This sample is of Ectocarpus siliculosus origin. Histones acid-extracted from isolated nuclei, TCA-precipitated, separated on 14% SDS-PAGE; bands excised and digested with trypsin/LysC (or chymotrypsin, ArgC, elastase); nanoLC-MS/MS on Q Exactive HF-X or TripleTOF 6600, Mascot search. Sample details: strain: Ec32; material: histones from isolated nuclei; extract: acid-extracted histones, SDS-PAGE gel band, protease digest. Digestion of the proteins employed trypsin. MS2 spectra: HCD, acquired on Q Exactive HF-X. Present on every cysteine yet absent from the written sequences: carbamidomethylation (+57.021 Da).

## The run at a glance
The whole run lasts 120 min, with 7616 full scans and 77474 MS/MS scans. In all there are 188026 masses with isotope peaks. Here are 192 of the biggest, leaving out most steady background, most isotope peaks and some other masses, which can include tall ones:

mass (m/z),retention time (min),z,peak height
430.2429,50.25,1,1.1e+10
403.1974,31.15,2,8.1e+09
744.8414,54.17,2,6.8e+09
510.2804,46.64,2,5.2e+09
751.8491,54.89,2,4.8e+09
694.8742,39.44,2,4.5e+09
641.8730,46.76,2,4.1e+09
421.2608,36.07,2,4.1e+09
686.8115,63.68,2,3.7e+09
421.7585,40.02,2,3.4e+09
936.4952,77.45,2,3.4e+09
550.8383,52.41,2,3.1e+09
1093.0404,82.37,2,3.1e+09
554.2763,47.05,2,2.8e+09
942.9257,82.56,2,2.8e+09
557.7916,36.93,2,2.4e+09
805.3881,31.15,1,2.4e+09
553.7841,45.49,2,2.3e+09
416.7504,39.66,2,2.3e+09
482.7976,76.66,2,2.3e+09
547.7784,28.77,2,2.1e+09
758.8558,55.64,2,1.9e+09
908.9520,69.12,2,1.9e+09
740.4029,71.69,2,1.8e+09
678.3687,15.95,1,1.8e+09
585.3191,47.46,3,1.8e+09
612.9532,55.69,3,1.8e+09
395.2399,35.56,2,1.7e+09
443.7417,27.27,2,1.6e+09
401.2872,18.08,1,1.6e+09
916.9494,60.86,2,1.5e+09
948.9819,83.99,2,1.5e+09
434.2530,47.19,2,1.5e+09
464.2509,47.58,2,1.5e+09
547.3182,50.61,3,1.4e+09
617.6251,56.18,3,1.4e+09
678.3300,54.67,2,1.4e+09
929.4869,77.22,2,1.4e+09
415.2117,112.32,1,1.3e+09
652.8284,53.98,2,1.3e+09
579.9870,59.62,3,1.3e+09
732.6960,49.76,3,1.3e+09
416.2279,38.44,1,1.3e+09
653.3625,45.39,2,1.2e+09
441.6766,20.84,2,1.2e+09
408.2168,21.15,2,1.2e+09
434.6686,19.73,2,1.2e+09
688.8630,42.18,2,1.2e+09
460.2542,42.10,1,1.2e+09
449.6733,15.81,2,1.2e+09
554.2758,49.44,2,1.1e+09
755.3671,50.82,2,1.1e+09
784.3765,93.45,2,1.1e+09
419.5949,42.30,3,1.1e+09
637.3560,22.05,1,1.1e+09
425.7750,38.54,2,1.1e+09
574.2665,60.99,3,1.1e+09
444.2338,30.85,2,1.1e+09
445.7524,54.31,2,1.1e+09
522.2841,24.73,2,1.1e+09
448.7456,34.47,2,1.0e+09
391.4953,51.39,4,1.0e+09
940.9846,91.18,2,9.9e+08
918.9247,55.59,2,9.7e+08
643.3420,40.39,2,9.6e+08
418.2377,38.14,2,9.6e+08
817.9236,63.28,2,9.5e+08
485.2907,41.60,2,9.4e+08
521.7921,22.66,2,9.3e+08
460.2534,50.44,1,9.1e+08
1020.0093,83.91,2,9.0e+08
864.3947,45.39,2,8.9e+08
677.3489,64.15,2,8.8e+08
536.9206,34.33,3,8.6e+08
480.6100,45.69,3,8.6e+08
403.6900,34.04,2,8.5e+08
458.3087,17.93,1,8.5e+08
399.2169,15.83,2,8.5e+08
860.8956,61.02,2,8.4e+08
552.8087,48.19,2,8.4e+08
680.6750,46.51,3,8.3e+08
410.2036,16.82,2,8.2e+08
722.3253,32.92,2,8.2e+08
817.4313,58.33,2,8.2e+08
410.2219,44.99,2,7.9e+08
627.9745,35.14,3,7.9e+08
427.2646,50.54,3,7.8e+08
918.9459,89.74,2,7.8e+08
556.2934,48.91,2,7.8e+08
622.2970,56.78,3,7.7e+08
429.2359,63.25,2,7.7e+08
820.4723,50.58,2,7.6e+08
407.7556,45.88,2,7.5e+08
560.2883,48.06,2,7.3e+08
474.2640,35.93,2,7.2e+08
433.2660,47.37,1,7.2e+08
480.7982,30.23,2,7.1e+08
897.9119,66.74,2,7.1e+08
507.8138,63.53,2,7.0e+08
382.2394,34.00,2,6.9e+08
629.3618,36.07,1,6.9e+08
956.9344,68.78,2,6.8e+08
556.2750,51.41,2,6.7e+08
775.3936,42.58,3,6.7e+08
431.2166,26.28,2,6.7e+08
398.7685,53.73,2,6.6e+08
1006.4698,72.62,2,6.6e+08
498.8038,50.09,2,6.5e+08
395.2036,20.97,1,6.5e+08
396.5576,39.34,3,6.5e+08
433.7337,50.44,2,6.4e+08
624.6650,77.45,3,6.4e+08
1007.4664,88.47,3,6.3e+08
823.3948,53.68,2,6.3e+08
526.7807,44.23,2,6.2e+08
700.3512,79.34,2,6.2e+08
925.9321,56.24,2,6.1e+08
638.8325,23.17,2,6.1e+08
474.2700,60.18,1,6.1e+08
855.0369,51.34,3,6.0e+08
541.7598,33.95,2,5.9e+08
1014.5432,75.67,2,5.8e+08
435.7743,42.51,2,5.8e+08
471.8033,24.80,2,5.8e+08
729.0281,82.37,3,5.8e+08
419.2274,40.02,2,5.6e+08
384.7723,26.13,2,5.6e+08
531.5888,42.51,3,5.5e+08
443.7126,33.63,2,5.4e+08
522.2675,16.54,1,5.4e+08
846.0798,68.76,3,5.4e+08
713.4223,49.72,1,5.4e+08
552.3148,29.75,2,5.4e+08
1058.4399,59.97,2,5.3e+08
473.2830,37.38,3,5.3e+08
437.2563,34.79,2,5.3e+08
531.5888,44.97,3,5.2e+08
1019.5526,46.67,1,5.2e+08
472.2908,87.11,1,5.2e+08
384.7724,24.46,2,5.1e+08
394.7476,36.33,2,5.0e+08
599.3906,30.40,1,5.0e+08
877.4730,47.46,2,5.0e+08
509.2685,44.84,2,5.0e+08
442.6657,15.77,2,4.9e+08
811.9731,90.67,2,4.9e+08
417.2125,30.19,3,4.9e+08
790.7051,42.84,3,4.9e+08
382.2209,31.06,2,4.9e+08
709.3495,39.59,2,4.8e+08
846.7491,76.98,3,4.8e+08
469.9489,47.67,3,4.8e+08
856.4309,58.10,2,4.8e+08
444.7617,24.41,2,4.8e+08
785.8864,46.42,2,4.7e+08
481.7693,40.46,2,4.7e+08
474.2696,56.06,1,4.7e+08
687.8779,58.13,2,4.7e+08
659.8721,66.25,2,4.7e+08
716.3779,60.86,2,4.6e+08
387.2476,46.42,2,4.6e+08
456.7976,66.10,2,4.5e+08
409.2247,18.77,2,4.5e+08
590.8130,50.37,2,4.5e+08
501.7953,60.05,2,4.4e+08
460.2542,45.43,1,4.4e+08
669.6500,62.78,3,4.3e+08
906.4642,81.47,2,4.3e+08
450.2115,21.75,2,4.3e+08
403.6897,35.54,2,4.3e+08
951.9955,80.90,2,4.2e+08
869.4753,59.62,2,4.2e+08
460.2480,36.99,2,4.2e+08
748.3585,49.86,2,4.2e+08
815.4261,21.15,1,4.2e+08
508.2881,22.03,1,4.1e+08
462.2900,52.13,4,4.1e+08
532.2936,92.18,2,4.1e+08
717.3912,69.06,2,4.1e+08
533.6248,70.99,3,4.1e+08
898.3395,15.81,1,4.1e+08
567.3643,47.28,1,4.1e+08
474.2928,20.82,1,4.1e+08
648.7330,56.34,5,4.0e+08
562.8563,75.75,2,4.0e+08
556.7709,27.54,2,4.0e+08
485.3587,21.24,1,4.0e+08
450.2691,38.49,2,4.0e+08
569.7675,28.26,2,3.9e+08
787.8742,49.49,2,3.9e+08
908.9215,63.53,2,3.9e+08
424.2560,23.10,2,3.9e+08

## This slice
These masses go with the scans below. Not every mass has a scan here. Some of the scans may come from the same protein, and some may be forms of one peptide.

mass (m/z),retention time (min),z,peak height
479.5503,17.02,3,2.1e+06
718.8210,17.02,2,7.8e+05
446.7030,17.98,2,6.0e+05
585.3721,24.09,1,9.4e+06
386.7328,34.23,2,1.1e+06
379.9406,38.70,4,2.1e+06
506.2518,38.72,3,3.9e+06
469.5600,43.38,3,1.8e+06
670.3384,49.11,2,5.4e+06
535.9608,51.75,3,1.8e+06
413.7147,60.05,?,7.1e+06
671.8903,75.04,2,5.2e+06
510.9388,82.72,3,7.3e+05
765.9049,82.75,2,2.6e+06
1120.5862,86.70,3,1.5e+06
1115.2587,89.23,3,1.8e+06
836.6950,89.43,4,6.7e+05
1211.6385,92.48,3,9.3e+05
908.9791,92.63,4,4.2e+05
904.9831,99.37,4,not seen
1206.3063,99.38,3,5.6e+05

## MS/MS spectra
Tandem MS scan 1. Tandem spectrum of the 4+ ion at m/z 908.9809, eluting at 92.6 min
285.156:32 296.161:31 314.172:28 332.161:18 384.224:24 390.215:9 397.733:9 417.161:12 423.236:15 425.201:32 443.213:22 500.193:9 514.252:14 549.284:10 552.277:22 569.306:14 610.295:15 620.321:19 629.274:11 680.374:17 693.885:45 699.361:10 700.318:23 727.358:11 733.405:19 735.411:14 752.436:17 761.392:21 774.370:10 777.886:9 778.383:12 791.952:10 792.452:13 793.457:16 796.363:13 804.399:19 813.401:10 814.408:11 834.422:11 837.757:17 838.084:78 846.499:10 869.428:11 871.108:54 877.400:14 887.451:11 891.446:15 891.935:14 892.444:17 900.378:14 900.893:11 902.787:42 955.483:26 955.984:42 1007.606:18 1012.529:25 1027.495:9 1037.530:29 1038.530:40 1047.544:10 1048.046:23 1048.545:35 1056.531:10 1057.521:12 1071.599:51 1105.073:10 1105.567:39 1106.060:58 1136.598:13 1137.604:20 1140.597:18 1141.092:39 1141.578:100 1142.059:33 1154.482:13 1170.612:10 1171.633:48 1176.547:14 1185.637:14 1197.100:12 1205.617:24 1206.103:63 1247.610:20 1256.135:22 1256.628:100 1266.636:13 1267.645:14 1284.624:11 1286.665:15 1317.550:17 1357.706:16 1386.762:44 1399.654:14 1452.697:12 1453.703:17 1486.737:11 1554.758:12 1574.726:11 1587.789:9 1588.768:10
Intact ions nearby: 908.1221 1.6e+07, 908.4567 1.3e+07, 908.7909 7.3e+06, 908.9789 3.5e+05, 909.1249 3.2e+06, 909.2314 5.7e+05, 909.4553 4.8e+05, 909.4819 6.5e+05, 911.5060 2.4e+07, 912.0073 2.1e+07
Candidate: NLGVPSALPGQAAGGLSGLGAAGAGGFQANPQLLAQVM(ox)R (90%)
Annotated peaks:
- 285.156: b3
- 384.224: b4
- 549.284: y4
- 620.321: y5
- 733.405: y6
- 735.411: b8-NH3
- 752.436: b8
- 846.499: y7
- 887.451: y17++
- 1007.606: y9-CH4SO
- 1071.599: y9
- 1185.637: y10
- 1256.135: y27-NH3++
- 1386.762: b16-NH3

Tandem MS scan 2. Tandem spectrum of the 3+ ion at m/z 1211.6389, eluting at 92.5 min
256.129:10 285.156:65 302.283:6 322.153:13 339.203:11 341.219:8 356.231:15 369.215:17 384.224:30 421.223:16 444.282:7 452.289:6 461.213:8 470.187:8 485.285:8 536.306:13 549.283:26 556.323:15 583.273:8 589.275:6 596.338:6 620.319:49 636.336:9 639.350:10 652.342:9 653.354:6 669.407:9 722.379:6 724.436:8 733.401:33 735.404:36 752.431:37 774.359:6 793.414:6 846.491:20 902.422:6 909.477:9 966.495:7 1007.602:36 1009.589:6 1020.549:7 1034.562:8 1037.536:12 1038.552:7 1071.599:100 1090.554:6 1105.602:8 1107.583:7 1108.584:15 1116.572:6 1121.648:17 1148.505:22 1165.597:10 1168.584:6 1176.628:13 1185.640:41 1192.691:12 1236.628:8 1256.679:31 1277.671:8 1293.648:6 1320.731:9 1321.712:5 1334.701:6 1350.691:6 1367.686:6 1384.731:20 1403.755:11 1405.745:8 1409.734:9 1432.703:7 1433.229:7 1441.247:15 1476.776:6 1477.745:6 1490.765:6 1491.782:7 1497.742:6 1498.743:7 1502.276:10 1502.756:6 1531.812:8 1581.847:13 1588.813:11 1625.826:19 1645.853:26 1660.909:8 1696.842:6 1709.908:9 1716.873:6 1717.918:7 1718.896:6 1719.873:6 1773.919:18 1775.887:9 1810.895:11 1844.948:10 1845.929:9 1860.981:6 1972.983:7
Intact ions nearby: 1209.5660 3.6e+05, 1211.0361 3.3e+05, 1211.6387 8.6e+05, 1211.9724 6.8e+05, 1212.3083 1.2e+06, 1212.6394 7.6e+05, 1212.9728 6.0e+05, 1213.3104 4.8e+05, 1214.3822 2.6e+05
The same neutral mass as scan 1, at another charge and at about the same time. The peaks in common include that scan's b4, b8, y4, y5, y6, y7, y9 and y10.
Candidate: NLGVPSALPGQAAGGLSGLGAAGAGGFQANPQLLAQVM(ox)R (99%)
Annotated peaks:
- 256.129: int(PSA)
- 285.156: b3
- 322.153: y2
- 339.203: int(PQL)
- 356.231: a4
- 369.215: int(PSAL)
- 384.224: b4
- 421.223: y3
- 452.289: int(PQLL)
- 461.213: int(FQAN)
- 485.285: y4-CH4SO
- 536.306: y9++
- 549.283: y4
- 556.323: y5-CH4SO
- 620.319: y5
- 639.350: b7
- 669.407: y6-CH4SO
- 724.436: a8
- 733.401: y6
- 735.404: b8-NH3
- 752.431: b8
- 846.491: y7
- 1007.602: y9-CH4SO
- 1034.562: b11
- 1071.599: y9
- 1105.602: b12
- 1121.648: y10-CH4SO
- 1176.628: b13
- 1185.640: y10
- 1256.679: y11
- 1320.731: y12-CH4SO
- 1367.686: y12-NH3
- 1384.731: y12
- 1403.755: b16
- 1432.703: y31-NH3++
- 1441.247: y31++
- 1531.812: y13
- 1581.847: y15-CH4SO
- 1588.813: y14
- 1645.853: y15
- 1660.909: b19
- 1709.908: y17-CH4SO
- 1716.873: y16
- 1717.918: b20
- 1773.919: y17
- 1844.948: y18
- 1972.983: y20

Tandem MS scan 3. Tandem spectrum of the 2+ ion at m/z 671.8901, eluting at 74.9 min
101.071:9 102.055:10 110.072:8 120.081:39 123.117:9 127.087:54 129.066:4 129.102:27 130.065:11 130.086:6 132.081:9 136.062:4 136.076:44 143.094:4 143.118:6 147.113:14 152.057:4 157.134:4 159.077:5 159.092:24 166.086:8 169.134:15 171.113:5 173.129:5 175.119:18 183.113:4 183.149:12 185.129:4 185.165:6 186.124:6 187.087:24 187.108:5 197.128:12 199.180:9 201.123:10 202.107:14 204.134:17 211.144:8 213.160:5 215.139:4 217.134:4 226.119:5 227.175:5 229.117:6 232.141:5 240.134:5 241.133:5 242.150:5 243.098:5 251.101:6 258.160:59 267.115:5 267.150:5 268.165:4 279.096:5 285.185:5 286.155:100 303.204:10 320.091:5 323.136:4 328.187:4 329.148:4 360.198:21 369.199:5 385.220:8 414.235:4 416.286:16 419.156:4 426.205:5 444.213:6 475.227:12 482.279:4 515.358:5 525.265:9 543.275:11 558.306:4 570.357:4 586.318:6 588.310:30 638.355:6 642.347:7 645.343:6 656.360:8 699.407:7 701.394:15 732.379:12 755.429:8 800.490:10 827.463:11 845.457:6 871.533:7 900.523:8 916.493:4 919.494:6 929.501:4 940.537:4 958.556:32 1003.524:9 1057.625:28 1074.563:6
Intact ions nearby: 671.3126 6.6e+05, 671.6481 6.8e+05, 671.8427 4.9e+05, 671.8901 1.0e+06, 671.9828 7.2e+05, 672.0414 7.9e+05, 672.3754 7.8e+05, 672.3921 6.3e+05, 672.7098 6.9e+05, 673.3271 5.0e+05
Candidate: VWVSAGDIVLVGK (99%)
Annotated peaks:
- 129.102: y1-H2O
- 130.086: y1-NH3
- 147.113: y1
- 159.092: imm W
- 186.124: y2-H2O
- 187.108: y2-NH3
- 204.134: y2
- 258.160: a2
- 286.155: b2
- 303.204: y3
- 328.187: int(DIV)
- 385.220: b3
- 416.286: y4
- 515.358: y5
- 800.490: y8
- 871.533: y9
- 940.537: y10-H2O
- 958.556: y10
- 1057.625: y11
Probably co-isolated: YDGTVEVDGM(ox)DLILDGQR (3+), giving y1 175.119, b2 279.096, y3 360.198, y4 475.227, y5 588.310, y6 701.394, y8 929.501

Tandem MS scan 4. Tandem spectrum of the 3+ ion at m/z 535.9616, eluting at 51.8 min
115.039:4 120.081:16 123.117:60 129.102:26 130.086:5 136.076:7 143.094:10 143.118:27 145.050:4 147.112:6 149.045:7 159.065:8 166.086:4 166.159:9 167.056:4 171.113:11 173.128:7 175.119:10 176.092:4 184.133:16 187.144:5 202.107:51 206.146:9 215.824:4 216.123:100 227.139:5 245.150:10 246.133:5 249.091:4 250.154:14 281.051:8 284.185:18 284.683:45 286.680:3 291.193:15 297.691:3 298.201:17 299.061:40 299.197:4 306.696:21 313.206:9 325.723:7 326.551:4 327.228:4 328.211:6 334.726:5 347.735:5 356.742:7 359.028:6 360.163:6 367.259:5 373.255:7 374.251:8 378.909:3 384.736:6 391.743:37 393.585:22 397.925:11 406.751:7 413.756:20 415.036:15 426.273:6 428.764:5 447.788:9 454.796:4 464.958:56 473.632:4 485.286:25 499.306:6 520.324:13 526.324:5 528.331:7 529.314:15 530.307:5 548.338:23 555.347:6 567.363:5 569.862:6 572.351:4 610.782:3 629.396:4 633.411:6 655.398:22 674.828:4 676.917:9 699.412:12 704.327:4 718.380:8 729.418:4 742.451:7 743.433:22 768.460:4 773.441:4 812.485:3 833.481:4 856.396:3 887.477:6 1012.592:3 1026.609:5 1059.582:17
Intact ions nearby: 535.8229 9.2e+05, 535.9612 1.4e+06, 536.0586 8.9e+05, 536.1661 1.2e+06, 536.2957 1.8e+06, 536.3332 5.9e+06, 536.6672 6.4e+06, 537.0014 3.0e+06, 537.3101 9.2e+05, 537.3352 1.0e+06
Candidate: AVM(ox)TKPEAELFVVR (90%)
Annotated peaks:
- 120.081: imm F
- 143.118: a2
- 171.113: b2
- 175.119: y1
- 373.255: y3
- 520.324: y4
- 633.411: y5
- 718.380: y12++
- 833.481: y7
- 1059.582: y9

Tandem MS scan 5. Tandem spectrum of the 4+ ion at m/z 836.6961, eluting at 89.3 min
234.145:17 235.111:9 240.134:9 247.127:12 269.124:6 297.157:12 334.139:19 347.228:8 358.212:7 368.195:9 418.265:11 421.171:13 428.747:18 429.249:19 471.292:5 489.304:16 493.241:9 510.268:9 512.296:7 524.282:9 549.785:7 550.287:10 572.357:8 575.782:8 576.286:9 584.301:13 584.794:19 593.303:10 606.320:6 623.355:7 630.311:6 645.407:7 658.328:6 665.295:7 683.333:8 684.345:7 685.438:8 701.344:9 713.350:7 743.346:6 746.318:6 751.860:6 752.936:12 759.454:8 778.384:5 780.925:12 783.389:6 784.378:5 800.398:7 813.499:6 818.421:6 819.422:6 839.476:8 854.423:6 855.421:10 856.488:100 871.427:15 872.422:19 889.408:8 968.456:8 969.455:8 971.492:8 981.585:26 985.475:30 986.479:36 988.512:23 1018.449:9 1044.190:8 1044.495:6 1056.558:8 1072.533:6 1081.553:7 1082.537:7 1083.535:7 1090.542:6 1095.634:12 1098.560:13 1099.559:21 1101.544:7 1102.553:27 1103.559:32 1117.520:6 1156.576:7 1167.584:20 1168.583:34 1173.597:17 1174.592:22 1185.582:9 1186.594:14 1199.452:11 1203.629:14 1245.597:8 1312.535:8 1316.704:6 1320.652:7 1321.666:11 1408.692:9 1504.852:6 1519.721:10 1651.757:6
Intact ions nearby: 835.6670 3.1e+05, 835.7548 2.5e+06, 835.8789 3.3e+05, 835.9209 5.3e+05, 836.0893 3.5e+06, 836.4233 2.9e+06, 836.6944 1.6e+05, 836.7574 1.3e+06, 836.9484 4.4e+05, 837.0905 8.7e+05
Candidate: SVTDGGLAPSSTTAPAAAAAAAPAAGLNPAQIALAAAR (60%) / other (40%)
Annotated peaks:
- 572.357: y6
- 630.311: b7
- 683.333: b8-H2O
- 685.438: y7
- 701.344: b8
- 752.936: y16++
- 813.499: y8
- 981.585: y10
- 1095.634: y11
- 1245.597: b14
- 1504.852: y16

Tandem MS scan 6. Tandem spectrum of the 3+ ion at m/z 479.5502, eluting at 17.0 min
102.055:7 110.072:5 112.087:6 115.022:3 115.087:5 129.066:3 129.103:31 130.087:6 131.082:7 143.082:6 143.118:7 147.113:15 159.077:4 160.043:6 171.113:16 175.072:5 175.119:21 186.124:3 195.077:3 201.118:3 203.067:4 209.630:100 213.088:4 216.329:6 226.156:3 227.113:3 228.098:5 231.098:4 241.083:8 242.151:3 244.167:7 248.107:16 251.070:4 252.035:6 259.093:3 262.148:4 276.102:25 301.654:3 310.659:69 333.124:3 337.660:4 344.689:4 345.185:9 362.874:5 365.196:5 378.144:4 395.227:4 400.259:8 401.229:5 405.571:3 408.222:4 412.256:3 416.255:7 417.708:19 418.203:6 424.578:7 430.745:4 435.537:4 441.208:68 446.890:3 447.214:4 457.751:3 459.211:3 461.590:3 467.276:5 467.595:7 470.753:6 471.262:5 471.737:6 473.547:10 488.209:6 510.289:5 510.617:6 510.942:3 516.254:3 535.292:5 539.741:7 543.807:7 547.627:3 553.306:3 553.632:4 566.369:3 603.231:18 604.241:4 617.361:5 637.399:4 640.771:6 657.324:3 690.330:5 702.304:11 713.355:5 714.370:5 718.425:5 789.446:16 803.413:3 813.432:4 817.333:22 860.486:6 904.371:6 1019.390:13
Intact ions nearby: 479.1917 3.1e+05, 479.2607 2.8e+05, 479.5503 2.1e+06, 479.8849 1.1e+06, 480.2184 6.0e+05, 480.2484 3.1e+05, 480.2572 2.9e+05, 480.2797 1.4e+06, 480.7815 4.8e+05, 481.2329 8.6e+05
Candidate: DSREDVDSDSRR (99%)
Annotated peaks:
- 102.055: imm E
- 112.087: imm R-NH3
- 175.072: a2
- 175.119: y1
- 201.118: y3-NH3++
- 203.067: b2
- 209.630: y3++
- 301.654: y5-H2O++
- 310.659: y5++
- 401.229: y3-NH3
- 417.708: y7++
- 441.208: y11+++
- 473.547: parent-H2O+++
- 488.209: b4
- 516.254: y4-NH3
- 539.741: y9++
- 603.231: b5
- 702.304: b6
- 817.333: b7
- 904.371: b8
- 1019.390: b9
Probably co-isolated: VAATAEAAKK (2+), giving y1 147.113, b2 171.113, b3 242.151, y6 617.361, y8 789.446, y9 860.486

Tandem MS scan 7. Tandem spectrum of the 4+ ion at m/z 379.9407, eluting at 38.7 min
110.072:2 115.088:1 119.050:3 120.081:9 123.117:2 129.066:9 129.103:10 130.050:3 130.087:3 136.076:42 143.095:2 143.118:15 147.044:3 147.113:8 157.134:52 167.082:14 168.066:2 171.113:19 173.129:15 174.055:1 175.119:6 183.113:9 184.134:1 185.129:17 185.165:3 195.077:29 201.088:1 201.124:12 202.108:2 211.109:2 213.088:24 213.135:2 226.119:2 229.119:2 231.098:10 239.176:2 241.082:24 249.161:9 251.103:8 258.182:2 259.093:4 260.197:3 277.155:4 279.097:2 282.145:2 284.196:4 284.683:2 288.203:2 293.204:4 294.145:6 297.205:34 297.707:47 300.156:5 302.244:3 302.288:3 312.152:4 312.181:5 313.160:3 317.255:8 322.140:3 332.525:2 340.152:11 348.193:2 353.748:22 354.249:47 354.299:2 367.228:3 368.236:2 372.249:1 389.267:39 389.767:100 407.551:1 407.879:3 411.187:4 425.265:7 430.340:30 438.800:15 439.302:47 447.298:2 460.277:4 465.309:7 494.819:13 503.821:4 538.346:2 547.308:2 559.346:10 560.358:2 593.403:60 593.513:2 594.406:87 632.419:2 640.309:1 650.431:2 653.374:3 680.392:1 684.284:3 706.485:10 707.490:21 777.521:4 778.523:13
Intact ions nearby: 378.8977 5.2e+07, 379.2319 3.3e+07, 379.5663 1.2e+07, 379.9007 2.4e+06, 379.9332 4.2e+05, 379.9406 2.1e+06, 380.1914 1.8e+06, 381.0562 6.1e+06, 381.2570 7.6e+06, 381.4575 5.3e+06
Candidate: DYQDDKVDIIHR (90%)
Annotated peaks:
- 110.072: imm H
- 136.076: imm Y
- 175.119: y1
- 213.135: y3++
- 251.103: a2
- 279.097: b2
- 312.181: y2
- 332.525: y8+++
- 425.265: y3
- 538.346: y4
- 653.374: y5

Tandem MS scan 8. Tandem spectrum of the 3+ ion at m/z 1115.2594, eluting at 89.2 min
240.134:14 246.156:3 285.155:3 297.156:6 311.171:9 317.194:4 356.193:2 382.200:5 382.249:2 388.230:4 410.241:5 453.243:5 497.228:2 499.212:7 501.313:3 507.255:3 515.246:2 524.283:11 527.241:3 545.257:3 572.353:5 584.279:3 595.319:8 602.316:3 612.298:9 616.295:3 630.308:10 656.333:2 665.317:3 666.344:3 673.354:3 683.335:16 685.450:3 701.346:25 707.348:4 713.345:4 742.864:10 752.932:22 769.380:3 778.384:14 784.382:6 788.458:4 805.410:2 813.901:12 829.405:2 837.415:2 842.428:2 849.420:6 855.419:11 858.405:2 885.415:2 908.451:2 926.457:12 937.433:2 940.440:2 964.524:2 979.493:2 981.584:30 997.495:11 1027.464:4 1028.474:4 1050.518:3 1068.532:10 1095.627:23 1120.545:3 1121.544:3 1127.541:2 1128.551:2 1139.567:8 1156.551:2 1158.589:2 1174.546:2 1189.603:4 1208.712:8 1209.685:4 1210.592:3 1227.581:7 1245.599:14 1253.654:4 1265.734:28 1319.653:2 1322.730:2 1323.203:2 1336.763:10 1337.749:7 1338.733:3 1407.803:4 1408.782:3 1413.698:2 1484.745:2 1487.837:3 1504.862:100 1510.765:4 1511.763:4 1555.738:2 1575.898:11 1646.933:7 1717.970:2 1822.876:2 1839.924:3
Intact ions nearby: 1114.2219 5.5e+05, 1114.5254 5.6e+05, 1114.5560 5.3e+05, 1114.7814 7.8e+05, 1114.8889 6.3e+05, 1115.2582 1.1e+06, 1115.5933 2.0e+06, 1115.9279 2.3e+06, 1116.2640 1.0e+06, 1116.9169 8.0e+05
Candidate: SVTDGGLAPSSTTAPAAAAAAAPAAGLNPAQIALAAAR (99%)
Annotated peaks:
- 240.134: int(APA)
- 246.156: y2
- 285.155: int(GLN)
- 297.156: int(PAQ)
- 311.171: int(APAA)
- 317.194: y3
- 356.193: int(AGLN)
- 388.230: y4
- 410.241: int(PAQI)
- 453.243: int(PAAAAA)
- 499.212: b6-H2O
- 501.313: y5
- 524.283: int(PAAGLN)
- 545.257: int(PSSTTA)
- 572.353: y6
- 602.316: a7
- 612.298: b7-H2O
- 630.308: b7
- 673.354: a8
- 683.335: b8-H2O
- 701.346: b8
- 752.932: y16++
- 788.458: y17++
- 981.584: y10
- 1095.627: y11
- 1156.551: b13-H2O
- 1174.546: b13
- 1208.712: y12
- 1227.581: b14-H2O
- 1245.599: b14
- 1265.734: y13
- 1336.763: y14
- 1407.803: y15
- 1413.698: b16
- 1487.837: y16-NH3
- 1504.862: y16
- 1575.898: y17
- 1646.933: y18
- 1717.970: y19
- 1839.924: b22

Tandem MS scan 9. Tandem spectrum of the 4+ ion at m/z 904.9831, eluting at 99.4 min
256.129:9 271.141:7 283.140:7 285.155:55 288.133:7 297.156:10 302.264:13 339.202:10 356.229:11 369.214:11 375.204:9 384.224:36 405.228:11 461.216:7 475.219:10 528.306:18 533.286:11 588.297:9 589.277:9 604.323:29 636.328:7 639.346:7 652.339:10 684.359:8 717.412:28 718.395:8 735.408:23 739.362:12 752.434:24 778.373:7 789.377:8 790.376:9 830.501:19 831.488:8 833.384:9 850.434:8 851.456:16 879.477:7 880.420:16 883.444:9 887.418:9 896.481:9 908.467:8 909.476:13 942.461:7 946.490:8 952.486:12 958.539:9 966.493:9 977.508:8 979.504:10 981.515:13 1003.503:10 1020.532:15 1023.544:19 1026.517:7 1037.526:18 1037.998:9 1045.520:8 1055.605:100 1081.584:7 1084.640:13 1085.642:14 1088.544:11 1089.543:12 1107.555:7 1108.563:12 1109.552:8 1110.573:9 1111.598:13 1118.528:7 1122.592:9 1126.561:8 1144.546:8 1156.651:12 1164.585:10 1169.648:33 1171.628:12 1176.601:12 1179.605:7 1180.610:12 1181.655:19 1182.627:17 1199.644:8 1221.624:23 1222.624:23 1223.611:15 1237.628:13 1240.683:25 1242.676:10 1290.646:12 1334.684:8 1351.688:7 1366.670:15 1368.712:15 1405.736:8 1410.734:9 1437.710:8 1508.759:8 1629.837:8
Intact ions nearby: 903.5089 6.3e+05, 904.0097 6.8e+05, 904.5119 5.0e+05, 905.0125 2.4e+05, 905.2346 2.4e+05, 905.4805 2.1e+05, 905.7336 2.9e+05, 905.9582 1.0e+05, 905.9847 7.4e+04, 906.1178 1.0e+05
Relative to scan 1, this peptide measures about 15.99 Da lighter. Shared peaks include that scan's b3, b4 and b8. Moved by the same mass: that scan's y4 to 533.286, y5 to 604.323, y6 to 717.412, y7 to 830.501, y9 to 1055.605.
Candidate: NLGVPSALPGQAAGGLSGLGAAGAGGFQANPQLLAQVMR (90%)
Annotated peaks:
- 256.129: int(PSA)
- 271.141: int(QAA)
- 283.140: int(PGQ)
- 285.155: b3
- 339.202: int(PQL)
- 356.229: a4
- 369.214: int(PSAL)
- 384.224: b4
- 405.228: y3
- 461.216: int(FQAN)
- 528.306: y9++
- 533.286: y4
- 604.323: y5
- 639.346: b7
- 717.412: y6
- 735.408: b8-NH3
- 752.434: b8
- 830.501: y7
- 958.539: y8
- 1055.605: y9
- 1169.648: y10
- 1240.683: y11
- 1629.837: y15

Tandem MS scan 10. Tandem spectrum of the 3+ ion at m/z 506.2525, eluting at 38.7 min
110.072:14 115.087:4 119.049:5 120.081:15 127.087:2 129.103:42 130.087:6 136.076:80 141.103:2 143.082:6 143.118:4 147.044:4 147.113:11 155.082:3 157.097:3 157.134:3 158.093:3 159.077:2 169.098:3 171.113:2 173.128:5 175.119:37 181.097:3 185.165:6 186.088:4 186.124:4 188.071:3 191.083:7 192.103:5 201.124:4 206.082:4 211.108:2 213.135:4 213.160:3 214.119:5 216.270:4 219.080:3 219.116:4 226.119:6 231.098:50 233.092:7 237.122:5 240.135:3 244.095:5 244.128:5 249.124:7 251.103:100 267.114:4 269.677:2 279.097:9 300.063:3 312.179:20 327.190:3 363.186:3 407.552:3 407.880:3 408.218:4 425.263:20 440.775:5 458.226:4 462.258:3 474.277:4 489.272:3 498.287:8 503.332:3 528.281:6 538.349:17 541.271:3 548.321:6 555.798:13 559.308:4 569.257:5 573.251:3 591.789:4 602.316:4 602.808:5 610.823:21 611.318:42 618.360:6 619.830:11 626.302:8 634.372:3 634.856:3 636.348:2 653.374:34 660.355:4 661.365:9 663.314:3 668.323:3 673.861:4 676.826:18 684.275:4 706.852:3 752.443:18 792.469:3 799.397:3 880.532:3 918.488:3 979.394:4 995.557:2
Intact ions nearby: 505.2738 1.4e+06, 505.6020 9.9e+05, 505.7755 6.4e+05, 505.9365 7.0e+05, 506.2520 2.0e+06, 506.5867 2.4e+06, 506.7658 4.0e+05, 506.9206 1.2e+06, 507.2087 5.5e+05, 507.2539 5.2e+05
Same neutral mass as scan 7, at another charge and at about the same time. The peaks in common include that scan's b2, y1, y2, y3, y3++, y4 and y5.
Candidate: DYQDDKVDIIHR (99%)
Annotated peaks:
- 110.072: imm H
- 136.076: imm Y
- 158.093: y1-NH3
- 175.119: y1
- 213.135: y3++
- 244.095: int(QD)
- 244.128: int(DK)
- 251.103: a2
- 269.677: y4++
- 279.097: b2
- 312.179: y2
- 327.190: y5++
- 425.263: y3
- 440.775: y7++
- 458.226: int(DDKV)
- 498.287: y8++
- 538.349: y4
- 555.798: y9++
- 610.823: y10-H2O++
- 611.318: y10-NH3++
- 619.830: y10++
- 636.348: y5-NH3
- 653.374: y5
- 752.443: y6
- 880.532: y7
- 979.394: b8
- 995.557: y8

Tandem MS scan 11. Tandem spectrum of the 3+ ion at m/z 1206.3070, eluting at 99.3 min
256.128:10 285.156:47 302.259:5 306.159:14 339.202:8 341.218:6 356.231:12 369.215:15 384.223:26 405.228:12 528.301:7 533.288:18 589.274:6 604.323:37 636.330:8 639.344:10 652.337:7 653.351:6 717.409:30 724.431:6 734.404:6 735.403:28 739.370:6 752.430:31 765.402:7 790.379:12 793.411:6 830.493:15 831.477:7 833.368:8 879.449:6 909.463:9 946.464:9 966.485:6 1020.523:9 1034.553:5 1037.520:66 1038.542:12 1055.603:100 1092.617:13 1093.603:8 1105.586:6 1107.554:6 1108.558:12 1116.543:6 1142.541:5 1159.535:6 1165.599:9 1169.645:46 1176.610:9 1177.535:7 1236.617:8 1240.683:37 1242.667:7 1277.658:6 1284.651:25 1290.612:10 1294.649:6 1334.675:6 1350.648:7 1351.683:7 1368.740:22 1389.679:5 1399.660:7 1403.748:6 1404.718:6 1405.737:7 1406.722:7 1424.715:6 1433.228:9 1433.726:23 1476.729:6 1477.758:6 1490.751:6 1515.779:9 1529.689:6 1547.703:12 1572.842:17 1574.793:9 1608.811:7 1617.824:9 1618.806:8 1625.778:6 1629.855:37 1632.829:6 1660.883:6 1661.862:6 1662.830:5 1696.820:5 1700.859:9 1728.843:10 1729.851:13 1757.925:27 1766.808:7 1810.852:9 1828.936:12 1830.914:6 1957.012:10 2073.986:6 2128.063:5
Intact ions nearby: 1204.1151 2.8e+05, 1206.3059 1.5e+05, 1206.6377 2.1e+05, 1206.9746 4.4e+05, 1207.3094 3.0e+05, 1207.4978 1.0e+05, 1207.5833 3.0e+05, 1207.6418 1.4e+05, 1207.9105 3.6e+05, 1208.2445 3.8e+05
Same neutral mass as scan 9, at another charge and at about the same time. Shared peaks include that scan's y5, y6, y7, y9, y9++, y10, y11 and y15.
Candidate: NLGVPSALPGQAAGGLSGLGAAGAGGFQANPQLLAQVMR (99%)
Annotated peaks:
- 256.128: int(PSA)
- 285.156: b3
- 306.159: y2
- 339.202: int(PQL)
- 356.231: a4
- 369.215: int(PSAL)
- 384.223: b4
- 405.228: y3
- 528.301: y9++
- 533.288: y4
- 604.323: y5
- 639.344: b7
- 717.409: y6
- 724.431: a8
- 735.403: b8-NH3
- 752.430: b8
- 830.493: y7
- 831.477: b9-H2O
- 879.449: y17++
- 1034.553: b11
- 1055.603: y9
- 1105.586: b12
- 1169.645: y10
- 1240.683: y11
- 1368.740: y12
- 1403.748: b16
- 1424.715: y31-NH3++
- 1433.228: y31++
- 1433.726: y31++ iso1
- 1572.842: y14
- 1608.811: y35-NH3++
- 1629.855: y15
- 1660.883: b19
- 1700.859: y16
- 1757.925: y17
- 1828.936: y18
- 1957.012: y20

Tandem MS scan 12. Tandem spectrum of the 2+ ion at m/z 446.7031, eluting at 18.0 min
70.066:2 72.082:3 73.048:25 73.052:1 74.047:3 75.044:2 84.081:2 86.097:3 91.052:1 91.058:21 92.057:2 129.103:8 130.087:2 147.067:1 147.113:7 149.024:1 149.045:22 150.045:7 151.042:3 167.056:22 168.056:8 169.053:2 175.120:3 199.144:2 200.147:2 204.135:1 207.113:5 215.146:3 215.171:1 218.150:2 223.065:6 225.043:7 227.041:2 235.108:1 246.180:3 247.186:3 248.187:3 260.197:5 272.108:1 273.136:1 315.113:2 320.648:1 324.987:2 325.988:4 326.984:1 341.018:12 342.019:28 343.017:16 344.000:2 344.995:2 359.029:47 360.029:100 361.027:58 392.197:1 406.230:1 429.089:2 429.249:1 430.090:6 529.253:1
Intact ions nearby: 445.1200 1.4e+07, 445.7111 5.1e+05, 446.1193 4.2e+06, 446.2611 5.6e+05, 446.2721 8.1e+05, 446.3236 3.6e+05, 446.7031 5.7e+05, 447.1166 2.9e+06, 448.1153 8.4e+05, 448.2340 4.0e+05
Candidate: (ac)-SDNGATTGK (40%) / other (60%)
Annotated peaks:
- 84.081: imm K-NH3
- 129.103: y1-H2O
- 130.087: y1-NH3
- 147.113: y1
- 204.135: y2
- 406.230: y4

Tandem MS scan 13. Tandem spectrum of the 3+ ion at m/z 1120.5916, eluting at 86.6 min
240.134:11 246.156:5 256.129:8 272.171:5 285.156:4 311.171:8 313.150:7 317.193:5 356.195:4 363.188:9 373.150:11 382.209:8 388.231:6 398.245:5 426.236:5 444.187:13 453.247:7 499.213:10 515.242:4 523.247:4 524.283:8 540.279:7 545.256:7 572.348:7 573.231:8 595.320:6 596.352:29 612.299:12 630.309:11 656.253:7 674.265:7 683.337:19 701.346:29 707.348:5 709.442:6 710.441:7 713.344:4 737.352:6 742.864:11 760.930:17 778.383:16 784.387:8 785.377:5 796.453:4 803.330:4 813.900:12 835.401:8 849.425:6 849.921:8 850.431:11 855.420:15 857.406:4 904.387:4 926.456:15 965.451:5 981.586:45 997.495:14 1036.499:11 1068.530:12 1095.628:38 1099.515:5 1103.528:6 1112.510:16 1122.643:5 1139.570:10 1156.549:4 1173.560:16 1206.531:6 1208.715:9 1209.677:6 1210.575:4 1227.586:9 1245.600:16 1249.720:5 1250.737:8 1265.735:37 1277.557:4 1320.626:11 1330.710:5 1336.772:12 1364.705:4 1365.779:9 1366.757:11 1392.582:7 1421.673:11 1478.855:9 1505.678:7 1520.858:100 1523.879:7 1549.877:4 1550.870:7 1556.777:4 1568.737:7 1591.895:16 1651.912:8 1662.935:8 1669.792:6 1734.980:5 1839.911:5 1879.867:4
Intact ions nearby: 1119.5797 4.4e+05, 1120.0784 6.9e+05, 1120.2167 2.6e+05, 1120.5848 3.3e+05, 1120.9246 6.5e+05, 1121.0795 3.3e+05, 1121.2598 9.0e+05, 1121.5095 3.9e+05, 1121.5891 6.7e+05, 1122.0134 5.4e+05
Candidate: SVTDGGLAPSSTTAPAAAAAAAP(ox)AAGLNPAQIALAAAR (40%) / other (60%)
Annotated peaks:
- 240.134: int(APA)
- 246.156: y2
- 256.129: int(APS)
- 285.156: int(GLN)
- 311.171: int(APAA)
- 313.150: int(P(ox)AAG)
- 317.193: y3
- 356.195: int(AGLN)
- 382.209: int(GLNP)
- 388.231: y4
- 426.236: int(P(ox)AAGL)
- 453.247: int(PAAAAA)
- 499.213: b6-H2O
- 540.279: int(P(ox)AAGLN)
- 545.256: int(PSSTTA)
- 572.348: y6
- 596.352: y12-NH3++
- 612.299: b7-H2O
- 630.309: b7
- 683.337: b8-H2O
- 701.346: b8
- 760.930: y16++
- 796.453: y17++
- 981.586: y10
- 1095.628: y11
- 1156.549: b13-H2O
- 1208.715: y12
- 1227.586: b14-H2O
- 1245.600: b14
- 1265.735: y13
- 1336.772: y14
- 1520.858: y16
- 1591.895: y17
- 1662.935: y18
- 1839.911: b22

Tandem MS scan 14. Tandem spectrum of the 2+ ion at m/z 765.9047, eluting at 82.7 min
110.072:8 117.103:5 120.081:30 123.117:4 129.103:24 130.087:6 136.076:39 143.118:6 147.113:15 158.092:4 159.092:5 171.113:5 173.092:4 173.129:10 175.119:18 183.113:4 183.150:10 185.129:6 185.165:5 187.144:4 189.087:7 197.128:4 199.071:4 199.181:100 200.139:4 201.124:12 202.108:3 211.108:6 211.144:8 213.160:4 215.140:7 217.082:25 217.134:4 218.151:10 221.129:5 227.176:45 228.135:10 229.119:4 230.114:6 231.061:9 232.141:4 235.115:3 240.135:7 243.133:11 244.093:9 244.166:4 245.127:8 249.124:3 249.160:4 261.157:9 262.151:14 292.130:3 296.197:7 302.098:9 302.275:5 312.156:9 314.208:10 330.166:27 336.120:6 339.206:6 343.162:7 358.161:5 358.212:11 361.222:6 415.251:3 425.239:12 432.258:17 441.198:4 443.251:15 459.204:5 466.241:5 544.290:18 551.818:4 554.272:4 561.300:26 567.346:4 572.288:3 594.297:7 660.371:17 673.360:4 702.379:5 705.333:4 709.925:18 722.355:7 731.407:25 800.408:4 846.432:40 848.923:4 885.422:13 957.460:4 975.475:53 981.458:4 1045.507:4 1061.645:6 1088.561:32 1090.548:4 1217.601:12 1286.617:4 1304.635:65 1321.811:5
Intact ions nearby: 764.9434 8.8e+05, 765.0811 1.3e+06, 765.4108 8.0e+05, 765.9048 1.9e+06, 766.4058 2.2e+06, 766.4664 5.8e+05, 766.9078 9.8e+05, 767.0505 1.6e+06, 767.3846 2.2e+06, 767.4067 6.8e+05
Candidate: LISELEDAVEAVSR (99%)
Annotated peaks:
- 143.118: int(AV-CO)
- 158.092: y1-NH3
- 171.113: int(AV)
- 173.129: int(IS-CO)
- 175.119: y1
- 183.113: int(IS-H2O)
- 189.087: int(SE-CO)
- 199.071: int(SE-H2O)
- 199.181: a2
- 201.124: int(IS)
- 211.108: int(VE-H2O)
- 215.140: int(EL-CO)
- 217.082: int(SE)
- 227.176: b2
- 229.119: int(VE)
- 243.133: int(EL)
- 245.127: y2-NH3
- 262.151: y2
- 296.197: b3-H2O
- 312.156: int(ISE-H2O)
- 314.208: b3
- 330.166: int(ISE)
- 358.161: int(LED)
- 361.222: y3
- 425.239: b4-H2O
- 432.258: y4
- 443.251: b4
- 561.300: y5
- 660.371: y6
- 731.407: y7
- 800.408: b7
- 846.432: y8
- 957.460: y9-H2O
- 975.475: y9
- 1088.561: y10
- 1217.601: y11
- 1286.617: y12-H2O
- 1304.635: y12

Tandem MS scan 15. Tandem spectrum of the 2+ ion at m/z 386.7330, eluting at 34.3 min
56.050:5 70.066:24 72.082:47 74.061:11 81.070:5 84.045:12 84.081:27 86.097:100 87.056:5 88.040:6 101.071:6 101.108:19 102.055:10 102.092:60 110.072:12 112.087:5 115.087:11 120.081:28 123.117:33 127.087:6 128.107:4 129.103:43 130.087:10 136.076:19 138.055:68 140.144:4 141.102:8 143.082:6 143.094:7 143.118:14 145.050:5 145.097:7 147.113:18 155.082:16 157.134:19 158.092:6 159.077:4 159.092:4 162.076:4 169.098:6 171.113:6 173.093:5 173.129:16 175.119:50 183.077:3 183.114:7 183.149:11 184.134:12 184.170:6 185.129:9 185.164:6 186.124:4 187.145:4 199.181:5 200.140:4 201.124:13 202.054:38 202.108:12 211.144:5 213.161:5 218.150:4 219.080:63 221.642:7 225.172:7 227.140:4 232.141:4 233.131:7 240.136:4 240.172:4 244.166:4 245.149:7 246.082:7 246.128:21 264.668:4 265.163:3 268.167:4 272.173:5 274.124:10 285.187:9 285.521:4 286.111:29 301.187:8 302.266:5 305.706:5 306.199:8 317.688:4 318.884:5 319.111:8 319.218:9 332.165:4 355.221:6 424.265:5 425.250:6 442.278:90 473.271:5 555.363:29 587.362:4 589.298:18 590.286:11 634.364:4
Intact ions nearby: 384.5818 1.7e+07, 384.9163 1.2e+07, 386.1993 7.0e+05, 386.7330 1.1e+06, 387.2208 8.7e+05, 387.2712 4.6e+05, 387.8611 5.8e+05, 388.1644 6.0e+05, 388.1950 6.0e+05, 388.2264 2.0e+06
Candidate: not identified

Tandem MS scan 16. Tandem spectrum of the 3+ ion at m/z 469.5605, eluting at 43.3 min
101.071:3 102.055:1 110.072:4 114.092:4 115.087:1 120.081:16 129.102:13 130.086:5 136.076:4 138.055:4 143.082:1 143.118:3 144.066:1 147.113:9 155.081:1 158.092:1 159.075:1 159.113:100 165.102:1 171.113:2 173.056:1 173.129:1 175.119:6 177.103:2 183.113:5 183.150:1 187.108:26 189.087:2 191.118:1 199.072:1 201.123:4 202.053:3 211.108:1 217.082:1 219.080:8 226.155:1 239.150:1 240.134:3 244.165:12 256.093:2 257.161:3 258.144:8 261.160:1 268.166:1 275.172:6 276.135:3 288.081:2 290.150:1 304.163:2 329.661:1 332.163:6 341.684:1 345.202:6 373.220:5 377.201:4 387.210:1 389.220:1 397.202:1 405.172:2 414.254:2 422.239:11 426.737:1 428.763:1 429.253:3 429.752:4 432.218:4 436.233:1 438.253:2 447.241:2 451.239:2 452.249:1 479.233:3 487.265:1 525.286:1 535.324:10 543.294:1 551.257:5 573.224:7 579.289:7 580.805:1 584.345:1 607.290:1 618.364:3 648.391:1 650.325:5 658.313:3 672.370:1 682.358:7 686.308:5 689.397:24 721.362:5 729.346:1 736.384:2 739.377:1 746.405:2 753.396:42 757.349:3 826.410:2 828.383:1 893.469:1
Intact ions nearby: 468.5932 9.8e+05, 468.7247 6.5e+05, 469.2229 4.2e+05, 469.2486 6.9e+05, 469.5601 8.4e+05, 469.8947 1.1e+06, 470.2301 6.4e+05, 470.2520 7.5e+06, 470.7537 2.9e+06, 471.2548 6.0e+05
Candidate: DRDEGLAAFQER (90%)
Annotated peaks:
- 101.071: imm Q
- 102.055: imm E
- 120.081: imm F
- 158.092: y1-NH3
- 175.119: y1
- 290.150: y4++
- 304.163: y2
- 432.218: y3
- 573.224: b5
- 579.289: y4
- 650.325: y5
- 658.313: a6
- 686.308: b6
- 721.362: y6
- 757.349: b7
- 828.383: b8
Probably co-isolated: SVAM(ox)IFQK (2+), giving y1 147.113, b2 187.108, b3 258.144, y2 275.172, y3 422.239, y4 535.324, y5 682.358, y6 753.396

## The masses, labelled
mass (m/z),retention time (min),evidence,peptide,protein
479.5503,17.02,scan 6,DSREDVDSDSRR,Uncharacterized protein (D7FHG0)
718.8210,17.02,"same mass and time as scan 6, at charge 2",DSREDVDSDSRR,Uncharacterized protein (D7FHG0)
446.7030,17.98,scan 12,(ac)-SDNGATTGK (only a guess),"Uncharacterized protein (D7FHG0), if the peptide is right"
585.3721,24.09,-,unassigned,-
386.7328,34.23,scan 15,unassigned,-
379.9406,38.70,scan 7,DYQDDKVDIIHR,EIF1
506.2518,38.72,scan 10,DYQDDKVDIIHR,EIF1
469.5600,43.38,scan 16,DRDEGLAAFQER,Enoyl-CoA hydratase (D7FLP7)
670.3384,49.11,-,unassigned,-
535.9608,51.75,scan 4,AVM(ox)TKPEAELFVVR,Enoyl-CoA hydratase (D7FLP7)
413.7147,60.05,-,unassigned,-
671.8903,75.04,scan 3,VWVSAGDIVLVGK,EIF1
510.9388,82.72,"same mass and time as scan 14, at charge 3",LISELEDAVEAVSR,Enoyl-CoA hydratase (D7FLP7)
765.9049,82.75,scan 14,LISELEDAVEAVSR,Enoyl-CoA hydratase (D7FLP7)
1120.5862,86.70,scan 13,SVTDGGLAPSSTTAPAAAAAAAP(ox)AAGLNPAQIALAAAR (only a guess),"Uncharacterized protein (D7FHG0), if the peptide is right"
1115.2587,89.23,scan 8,SVTDGGLAPSSTTAPAAAAAAAPAAGLNPAQIALAAAR,Uncharacterized protein (D7FHG0)
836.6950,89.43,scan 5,SVTDGGLAPSSTTAPAAAAAAAPAAGLNPAQIALAAAR (uncertain),"Uncharacterized protein (D7FHG0), if the peptide is right"
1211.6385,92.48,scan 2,NLGVPSALPGQAAGGLSGLGAAGAGGFQANPQLLAQVM(ox)R,Uncharacterized protein (D7FHG0)
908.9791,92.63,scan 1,NLGVPSALPGQAAGGLSGLGAAGAGGFQANPQLLAQVM(ox)R,Uncharacterized protein (D7FHG0)
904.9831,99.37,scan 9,NLGVPSALPGQAAGGLSGLGAAGAGGFQANPQLLAQVMR,Uncharacterized protein (D7FHG0)
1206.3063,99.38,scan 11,NLGVPSALPGQAAGGLSGLGAAGAGGFQANPQLLAQVMR,Uncharacterized protein (D7FHG0)

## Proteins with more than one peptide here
- Scans 1, 2, 6, 8, 9 and 11: 3 peptides of Uncharacterized protein (Esi_0108_0018, D7FHG0). These scans cover residues 11-22 and 106-182 of its 268 residues. Scans 5, 12 and 13 may belong here too.
- Scans 3, 7 and 10: 2 peptides of Eukaryotic translation initiation factor 4C (EIF1, D7FLZ6). These scans cover residues 69-81 and 83-94 of its 140 residues.
- Scans 4, 14 and 16: 3 peptides of Enoyl-CoA hydratase (Esi_0016_0199, D7FLP7). These scans cover residues 31-44, 71-84 and 241-252 of its 260 residues.